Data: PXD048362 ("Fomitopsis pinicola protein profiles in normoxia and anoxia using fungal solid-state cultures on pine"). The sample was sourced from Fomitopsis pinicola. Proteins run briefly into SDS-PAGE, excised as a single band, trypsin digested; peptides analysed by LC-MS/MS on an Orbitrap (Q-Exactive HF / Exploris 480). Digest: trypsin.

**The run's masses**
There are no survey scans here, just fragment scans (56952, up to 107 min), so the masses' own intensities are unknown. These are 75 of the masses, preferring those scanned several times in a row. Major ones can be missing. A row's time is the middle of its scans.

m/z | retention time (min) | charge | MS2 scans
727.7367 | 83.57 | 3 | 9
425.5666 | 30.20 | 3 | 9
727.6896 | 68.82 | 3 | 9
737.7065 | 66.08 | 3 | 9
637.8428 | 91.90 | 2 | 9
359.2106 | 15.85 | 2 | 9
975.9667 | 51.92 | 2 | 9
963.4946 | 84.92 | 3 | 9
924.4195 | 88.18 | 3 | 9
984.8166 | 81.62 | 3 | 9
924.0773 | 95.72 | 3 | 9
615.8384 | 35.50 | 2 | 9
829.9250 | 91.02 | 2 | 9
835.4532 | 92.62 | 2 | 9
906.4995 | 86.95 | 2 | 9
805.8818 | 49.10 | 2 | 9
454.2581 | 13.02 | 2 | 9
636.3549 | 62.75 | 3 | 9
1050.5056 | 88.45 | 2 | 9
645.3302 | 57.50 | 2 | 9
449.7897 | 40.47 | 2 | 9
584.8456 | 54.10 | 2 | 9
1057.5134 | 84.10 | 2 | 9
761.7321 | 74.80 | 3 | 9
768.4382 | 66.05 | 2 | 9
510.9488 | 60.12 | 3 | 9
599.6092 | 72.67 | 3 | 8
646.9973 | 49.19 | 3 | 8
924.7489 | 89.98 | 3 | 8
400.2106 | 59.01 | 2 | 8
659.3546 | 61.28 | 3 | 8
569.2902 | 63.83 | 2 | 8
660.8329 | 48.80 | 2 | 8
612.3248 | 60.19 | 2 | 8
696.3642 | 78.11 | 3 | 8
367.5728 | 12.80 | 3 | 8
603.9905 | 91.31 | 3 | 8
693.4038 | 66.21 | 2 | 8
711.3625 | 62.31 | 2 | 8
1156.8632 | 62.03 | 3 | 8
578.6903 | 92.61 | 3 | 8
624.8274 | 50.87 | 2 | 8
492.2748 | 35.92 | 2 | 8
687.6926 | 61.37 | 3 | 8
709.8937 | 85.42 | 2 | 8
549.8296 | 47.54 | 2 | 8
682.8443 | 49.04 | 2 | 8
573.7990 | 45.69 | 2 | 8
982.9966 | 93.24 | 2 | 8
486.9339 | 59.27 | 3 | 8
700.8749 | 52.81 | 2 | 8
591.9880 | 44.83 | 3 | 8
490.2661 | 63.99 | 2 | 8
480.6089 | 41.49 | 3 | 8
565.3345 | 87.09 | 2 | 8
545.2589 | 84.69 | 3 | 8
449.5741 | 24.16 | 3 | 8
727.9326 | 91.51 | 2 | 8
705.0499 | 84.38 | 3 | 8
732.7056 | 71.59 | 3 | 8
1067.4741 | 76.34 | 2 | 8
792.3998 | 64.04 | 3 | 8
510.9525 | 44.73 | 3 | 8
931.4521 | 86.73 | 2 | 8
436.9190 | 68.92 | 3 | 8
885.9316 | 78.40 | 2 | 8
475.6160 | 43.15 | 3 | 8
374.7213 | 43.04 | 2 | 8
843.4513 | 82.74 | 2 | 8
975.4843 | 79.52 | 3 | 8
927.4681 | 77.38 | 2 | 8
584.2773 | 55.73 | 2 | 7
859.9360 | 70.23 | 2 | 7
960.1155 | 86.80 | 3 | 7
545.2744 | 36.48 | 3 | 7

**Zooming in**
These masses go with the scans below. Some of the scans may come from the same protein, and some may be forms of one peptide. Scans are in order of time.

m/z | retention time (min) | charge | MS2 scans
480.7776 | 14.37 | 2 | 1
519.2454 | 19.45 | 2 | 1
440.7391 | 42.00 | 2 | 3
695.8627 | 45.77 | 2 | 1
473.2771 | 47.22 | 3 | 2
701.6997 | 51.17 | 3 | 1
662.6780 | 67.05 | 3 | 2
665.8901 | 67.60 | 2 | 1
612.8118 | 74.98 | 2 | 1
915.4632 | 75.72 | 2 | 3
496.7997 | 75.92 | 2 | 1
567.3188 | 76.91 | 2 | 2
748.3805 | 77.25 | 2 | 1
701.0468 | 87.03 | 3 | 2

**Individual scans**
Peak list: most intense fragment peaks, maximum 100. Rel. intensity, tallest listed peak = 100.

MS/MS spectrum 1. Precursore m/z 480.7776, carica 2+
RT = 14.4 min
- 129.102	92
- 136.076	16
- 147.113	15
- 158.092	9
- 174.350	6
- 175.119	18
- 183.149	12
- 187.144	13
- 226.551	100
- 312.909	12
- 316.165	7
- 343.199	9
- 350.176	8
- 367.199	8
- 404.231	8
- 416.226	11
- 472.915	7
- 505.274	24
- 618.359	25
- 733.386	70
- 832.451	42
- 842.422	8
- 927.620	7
Peak assignments:
175.119 y1 +R
404.231 y4 +AGT
505.274 y5 +T
618.359 y6 +I
733.386 y7 +D
367.199 y7^2
832.451 y8 +V
343.199 b3 +KVD
158.092 y1-17
316.165 y3-17
Proposed sequence: KVDITAGTR - 99%
From: Aldehyde dehydrogenase domain-containing protein (FOMPIDRAFT_127176, S8EEX1, Fomitopsis schrenkii)

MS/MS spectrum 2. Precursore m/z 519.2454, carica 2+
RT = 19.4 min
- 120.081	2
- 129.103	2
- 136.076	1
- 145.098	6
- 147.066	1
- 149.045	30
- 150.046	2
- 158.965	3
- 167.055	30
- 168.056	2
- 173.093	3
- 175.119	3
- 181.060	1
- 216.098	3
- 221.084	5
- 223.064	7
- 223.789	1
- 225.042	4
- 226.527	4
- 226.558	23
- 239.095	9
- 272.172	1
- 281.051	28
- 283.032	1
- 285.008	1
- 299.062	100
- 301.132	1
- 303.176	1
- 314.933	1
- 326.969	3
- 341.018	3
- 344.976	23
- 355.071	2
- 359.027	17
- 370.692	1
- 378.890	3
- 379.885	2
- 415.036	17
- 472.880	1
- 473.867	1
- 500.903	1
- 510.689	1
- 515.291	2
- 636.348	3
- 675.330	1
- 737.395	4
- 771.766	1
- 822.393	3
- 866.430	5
Peak assignments:
175.119 y1 +R
515.291 y5
675.330 y6 +C[+57.0215]
822.393 y7 +F
216.098 b2 +SQ
120.081 immonium F
Proposed sequence: SQFC[+57.0215]AAPTR - 90%
From: AP-2 complex subunit alpha (FOMPIDRAFT_135149, S8FSY9, Fomitopsis schrenkii)

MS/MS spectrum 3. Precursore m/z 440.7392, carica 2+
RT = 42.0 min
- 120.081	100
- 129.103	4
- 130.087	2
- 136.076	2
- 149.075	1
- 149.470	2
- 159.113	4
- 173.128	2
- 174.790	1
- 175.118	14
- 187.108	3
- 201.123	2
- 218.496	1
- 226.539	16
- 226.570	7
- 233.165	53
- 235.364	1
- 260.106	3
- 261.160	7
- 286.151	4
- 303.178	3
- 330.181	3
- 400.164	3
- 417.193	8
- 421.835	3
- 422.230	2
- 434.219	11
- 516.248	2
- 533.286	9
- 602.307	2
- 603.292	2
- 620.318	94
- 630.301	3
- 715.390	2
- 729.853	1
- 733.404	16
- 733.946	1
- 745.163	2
Peak assignments:
175.118 y1 +R
303.178 y2 +Q
434.219 y3 +M
533.286 y4 +V
620.318 y5 +S
733.404 y6 +L
261.160 b2 +FL
286.151 y2-17
417.193 y3-17
602.307 y5-18
603.292 y5-17
715.390 y6-18
330.181 b3-18
233.165 a2
159.113 internal SV-28
173.128 internal LS-28
187.108 internal SV
201.123 internal LS
260.106 internal MQ
120.081 immonium F
Proposed sequence: FLSVMQR - 99%
From: Ribosomal protein S8 (FOMPIDRAFT_1025602, S8DXF1, Fomitopsis schrenkii)

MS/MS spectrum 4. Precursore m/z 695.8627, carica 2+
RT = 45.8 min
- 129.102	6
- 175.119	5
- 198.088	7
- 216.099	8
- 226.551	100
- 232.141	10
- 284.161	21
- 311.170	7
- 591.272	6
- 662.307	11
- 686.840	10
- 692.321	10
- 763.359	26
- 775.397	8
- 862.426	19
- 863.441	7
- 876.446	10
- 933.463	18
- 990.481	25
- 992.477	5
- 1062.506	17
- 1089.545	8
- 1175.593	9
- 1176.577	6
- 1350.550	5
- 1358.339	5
Peak assignments:
175.119 y1 +R
692.321 y6
763.359 y7 +A
876.446 y8 +I
990.481 y9 +N
1089.545 y10 +V
284.161 b3-18
Proposed sequence: STIVNIASAEETR - 99%
From: Aldehyde dehydrogenase domain-containing protein (FOMPIDRAFT_127176, S8EEX1, Fomitopsis schrenkii)
Looks chimeric with: QSLEASLAETEGR, 2+, precursor 695.84. Ions: b2 216.099, y2 232.141, y5 591.272, y6 662.307, y7 775.397, y8 862.426, y9 933.463, y10 1062.506, y11 1175.593

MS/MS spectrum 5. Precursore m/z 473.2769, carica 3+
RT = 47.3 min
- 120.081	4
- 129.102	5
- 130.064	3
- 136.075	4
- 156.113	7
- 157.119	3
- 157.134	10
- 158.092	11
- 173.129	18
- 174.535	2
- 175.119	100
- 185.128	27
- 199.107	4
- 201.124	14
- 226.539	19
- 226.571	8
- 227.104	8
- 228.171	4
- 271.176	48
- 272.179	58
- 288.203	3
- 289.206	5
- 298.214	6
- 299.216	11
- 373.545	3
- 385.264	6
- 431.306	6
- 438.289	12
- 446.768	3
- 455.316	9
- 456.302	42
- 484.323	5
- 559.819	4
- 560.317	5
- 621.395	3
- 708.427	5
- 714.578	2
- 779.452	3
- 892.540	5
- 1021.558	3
Peak assignments:
175.119 y1 +R
484.323 y4 +PLV
621.395 y5 +H
708.427 y6 +S
779.452 y7 +A
892.540 y8 +L
446.768 y8^2
559.819 y10^2 +PE
201.124 b2 +TV
158.092 y1-17
173.129 a2
Proposed sequence: TVVPELASHPLVR - 99%
From: Aldehyde dehydrogenase domain-containing protein (FOMPIDRAFT_127176, S8EEX1, Fomitopsis schrenkii)

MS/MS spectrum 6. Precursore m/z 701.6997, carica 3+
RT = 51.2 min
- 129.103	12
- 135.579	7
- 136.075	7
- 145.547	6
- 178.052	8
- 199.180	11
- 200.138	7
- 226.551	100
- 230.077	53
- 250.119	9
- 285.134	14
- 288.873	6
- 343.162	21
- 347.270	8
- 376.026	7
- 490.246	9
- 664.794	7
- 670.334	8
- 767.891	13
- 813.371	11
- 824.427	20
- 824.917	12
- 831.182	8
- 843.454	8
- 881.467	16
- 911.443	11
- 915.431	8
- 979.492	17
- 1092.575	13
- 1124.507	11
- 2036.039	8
Peak assignments: nothing assigned
Proposed sequence: unidentified

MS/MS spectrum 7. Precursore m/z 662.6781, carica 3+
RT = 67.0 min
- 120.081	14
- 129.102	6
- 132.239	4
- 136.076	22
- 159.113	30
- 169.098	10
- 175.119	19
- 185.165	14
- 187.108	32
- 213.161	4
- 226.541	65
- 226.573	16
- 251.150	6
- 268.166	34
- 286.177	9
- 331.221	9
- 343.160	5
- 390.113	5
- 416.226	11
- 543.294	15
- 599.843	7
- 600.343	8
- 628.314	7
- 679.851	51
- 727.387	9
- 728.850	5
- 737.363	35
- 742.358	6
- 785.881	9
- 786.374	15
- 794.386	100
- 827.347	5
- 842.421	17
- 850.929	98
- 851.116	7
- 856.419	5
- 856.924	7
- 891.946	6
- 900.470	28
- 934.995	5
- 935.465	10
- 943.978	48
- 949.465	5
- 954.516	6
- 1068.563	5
Peak assignments:
175.119 y1 +R
331.221 y2 +R
543.294 y9^2
599.843 y10^2 +L
679.851 y11^2 +C[+57.0215]
737.363 y12^2 +D
794.386 y13^2 +N
850.929 y14^2 +L
900.470 y15^2 +V
943.978 y16^2 +S
187.108 b2 +VS
286.177 b3 +V
628.314 y5-17
727.387 y6-17
954.516 y8-17
1068.563 y9-17
728.850 y12-17^2
785.881 y13-17^2
842.421 y14-17^2
891.946 y15-17^2
935.465 y16-17^2
169.098 b2-18
268.166 b3-18
159.113 a2
185.165 internal VL-28
213.161 internal VL
343.160 internal LND
600.343 y10^2 iso1
Proposed sequence: VSVLNDC[+57.0215]LNNIVNAERR - 99%
From: Ribosomal protein S8 (FOMPIDRAFT_1025602, S8DXF1, Fomitopsis schrenkii)

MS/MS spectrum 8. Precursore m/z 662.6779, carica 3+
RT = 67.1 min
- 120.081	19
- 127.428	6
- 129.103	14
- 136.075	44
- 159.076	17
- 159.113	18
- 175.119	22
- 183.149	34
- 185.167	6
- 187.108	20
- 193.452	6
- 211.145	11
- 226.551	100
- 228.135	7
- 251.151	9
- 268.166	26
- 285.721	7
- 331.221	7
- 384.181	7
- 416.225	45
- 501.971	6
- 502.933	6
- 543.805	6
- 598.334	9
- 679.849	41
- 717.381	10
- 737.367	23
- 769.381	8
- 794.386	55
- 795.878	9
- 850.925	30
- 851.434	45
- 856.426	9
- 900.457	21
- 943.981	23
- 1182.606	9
The same precursor as scan 7 and at about the same time. Recurring here: scan 7's y1, y2, y11^2, y12^2, y13^2, y14^2, y15^2 and y16^2.
Peak assignments:
175.119 y1 +R
331.221 y2 +R
679.849 y11^2
737.367 y12^2 +D
794.386 y13^2 +N
850.925 y14^2 +L
900.457 y15^2 +V
943.981 y16^2 +S
187.108 b2 +VS
268.166 b3-18
159.113 a2
Proposed sequence: VSVLNDC[+57.0215]LNNIVNAERR - 99%
From: Ribosomal protein S8 (FOMPIDRAFT_1025602, S8DXF1, Fomitopsis schrenkii)

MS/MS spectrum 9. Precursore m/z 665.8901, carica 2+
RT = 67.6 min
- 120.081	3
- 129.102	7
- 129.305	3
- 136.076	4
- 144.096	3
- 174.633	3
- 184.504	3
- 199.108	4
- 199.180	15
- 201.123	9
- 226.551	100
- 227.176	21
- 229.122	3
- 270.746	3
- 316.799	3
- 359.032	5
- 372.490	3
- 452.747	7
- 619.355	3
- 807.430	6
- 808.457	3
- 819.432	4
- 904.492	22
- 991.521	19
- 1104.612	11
Peak assignments:
619.355 y5
807.430 y7 +TS
904.492 y8 +P
452.747 y8^2
991.521 y9 +S
1104.612 y10 +I
227.176 b2 +LL
199.180 a2
199.108 internal PT
201.123 internal IS
120.081 immonium F
Proposed sequence: LLISPTSPTFVR - 90%
From: AP-2 complex subunit alpha (FOMPIDRAFT_135149, S8FSY9, Fomitopsis schrenkii)

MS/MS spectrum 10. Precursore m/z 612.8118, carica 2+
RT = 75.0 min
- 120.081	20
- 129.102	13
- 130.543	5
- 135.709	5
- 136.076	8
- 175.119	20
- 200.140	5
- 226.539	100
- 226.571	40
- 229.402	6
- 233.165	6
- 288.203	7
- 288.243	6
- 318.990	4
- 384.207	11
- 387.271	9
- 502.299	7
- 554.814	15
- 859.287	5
Peak assignments: nothing assigned
Proposed sequence: unknown

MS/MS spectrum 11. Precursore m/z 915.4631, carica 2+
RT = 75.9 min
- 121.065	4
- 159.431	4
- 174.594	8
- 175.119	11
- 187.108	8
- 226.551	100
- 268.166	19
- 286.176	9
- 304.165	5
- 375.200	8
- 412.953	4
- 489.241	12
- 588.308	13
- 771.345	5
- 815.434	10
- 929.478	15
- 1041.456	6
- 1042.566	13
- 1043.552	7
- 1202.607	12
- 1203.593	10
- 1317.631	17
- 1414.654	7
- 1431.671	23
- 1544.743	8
Relative to scan 7, the neutral mass is about 156.10 Da lighter. The peaks in common include that scan's b2, b3 and y1.
Peak assignments:
175.119 y1 +R
304.165 y2 +E
375.200 y3 +A
489.241 y4 +N
588.308 y5 +V
815.434 y7 +NI
929.478 y8 +N
1042.566 y9 +L
1202.607 y10 +C[+57.0215]
1317.631 y11 +D
1431.671 y12 +N
1544.743 y13 +L
187.108 b2 +VS
286.176 b3 +V
1414.654 y12-17
268.166 b3-18
771.345 b7-17
Proposed sequence: VSVLNDC[+57.0215]LNNIVNAER - 99%
From: Ribosomal protein S8 (FOMPIDRAFT_1025602, S8DXF1, Fomitopsis schrenkii)

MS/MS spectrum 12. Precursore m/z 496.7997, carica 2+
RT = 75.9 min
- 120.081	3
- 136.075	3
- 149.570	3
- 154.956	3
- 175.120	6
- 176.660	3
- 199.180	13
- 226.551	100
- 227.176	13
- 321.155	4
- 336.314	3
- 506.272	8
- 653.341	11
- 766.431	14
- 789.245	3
Peak assignments:
175.120 y1 +R
506.272 y4 +PAY
653.341 y5 +F
766.431 y6 +L
227.176 b2 +LL
321.155 y2-17
199.180 a2
120.081 immonium F
136.075 immonium Y
Proposed sequence: LLLFPAYR - 99%
From: Alpha-1,3-glucosyltransferase (DAEQUDRAFT_706928, A0A165S653, Daedalea quercina)

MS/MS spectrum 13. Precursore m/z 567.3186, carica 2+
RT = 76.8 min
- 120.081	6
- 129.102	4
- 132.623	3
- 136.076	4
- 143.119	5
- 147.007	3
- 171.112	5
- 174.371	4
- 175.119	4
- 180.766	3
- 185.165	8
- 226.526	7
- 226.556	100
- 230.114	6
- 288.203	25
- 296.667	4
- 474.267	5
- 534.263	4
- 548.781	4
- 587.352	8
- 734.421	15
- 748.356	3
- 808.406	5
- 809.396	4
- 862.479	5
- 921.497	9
Peak assignments:
175.119 y1 +R
288.203 y2 +I
474.267 y4 +AD
587.352 y5 +I
734.421 y6 +F
862.479 y7 +Q
171.112 b2 +GL
143.119 a2
120.081 immonium F
Proposed sequence: GLTQFIADIR - 99%
From: AP-2 complex subunit alpha (FOMPIDRAFT_135149, S8FSY9, Fomitopsis schrenkii)

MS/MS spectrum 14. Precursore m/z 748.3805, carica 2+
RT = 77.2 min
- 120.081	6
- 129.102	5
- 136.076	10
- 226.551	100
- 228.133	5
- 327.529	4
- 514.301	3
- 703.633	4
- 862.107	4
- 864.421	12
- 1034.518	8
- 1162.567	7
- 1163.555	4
Peak assignments:
864.421 y7
1034.518 y9 +GI
1162.567 y11 +GA
228.133 internal GLG
136.076 immonium Y
Proposed sequence: YGLGAGIWTSDLSR - 60%
From: Aldehyde dehydrogenase domain-containing protein (FOMPIDRAFT_127176, S8EEX1, Fomitopsis schrenkii), if the peptide is right

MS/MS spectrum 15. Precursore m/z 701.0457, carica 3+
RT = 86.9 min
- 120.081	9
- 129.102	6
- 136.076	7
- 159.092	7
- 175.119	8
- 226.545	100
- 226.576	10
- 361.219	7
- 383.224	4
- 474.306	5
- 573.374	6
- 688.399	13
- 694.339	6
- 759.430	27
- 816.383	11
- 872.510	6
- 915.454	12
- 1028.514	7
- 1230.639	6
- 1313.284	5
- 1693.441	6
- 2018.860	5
Peak assignments:
175.119 y1 +R
361.219 y3 +SV
474.306 y4 +L
573.374 y5 +V
688.399 y6 +D
759.430 y7 +A
872.510 y8 +L
816.383 b8
915.454 b9 +V
Proposed sequence: SSAVDRAEVLSNLADVLSVR - 90%
From: Aldehyde dehydrogenase domain-containing protein (FOMPIDRAFT_127176, S8EEX1, Fomitopsis schrenkii)

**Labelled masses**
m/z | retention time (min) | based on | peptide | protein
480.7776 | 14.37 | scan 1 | KVDITAGTR | Aldehyde dehydrogenase domain-containing protein (S8EEX1)
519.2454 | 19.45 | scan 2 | SQFC[+57.0215]AAPTR | AP-2 complex subunit alpha (S8FSY9)
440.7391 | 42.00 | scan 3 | FLSVMQR | Ribosomal protein S8 (S8DXF1)
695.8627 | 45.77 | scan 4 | STIVNIASAEETR | Aldehyde dehydrogenase domain-containing protein (S8EEX1)
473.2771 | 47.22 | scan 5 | TVVPELASHPLVR | Aldehyde dehydrogenase domain-containing protein (S8EEX1)
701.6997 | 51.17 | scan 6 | unknown | -
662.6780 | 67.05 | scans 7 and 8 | VSVLNDC[+57.0215]LNNIVNAERR | Ribosomal protein S8 (S8DXF1)
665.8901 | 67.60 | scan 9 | LLISPTSPTFVR | AP-2 complex subunit alpha (S8FSY9)
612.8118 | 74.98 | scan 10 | unknown | -
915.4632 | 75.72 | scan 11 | VSVLNDC[+57.0215]LNNIVNAER | Ribosomal protein S8 (S8DXF1)
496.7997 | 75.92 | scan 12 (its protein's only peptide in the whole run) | LLLFPAYR | Alpha-1,3-glucosyltransferase (A0A165S653) (rests on one peptide)
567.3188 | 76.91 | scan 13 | GLTQFIADIR | AP-2 complex subunit alpha (S8FSY9)
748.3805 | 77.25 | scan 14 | YGLGAGIWTSDLSR (uncertain) | Aldehyde dehydrogenase domain-containing protein (S8EEX1), if the peptide is right
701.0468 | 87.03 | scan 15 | SSAVDRAEVLSNLADVLSVR | Aldehyde dehydrogenase domain-containing protein (S8EEX1)

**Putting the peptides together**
- Scans 1, 4, 5 and 15: 4 peptides of Aldehyde dehydrogenase domain-containing protein (FOMPIDRAFT_127176, S8EEX1, Fomitopsis schrenkii). These scans cover residues 26-45, 173-194 and 445-457 of its 474 residues. Scan 14 may belong here too.
- Scans 2, 9 and 13: 3 peptides of AP-2 complex subunit alpha (FOMPIDRAFT_135149, S8FSY9, Fomitopsis schrenkii). These scans cover residues 7-16, 148-159 and 520-528 of its 942 residues.
- Scans 3, 7, 8 and 11: 3 peptides of Ribosomal protein S8 (FOMPIDRAFT_1025602, S8DXF1, Fomitopsis schrenkii). These scans cover residues 4-20 and 37-43 of its 130 residues.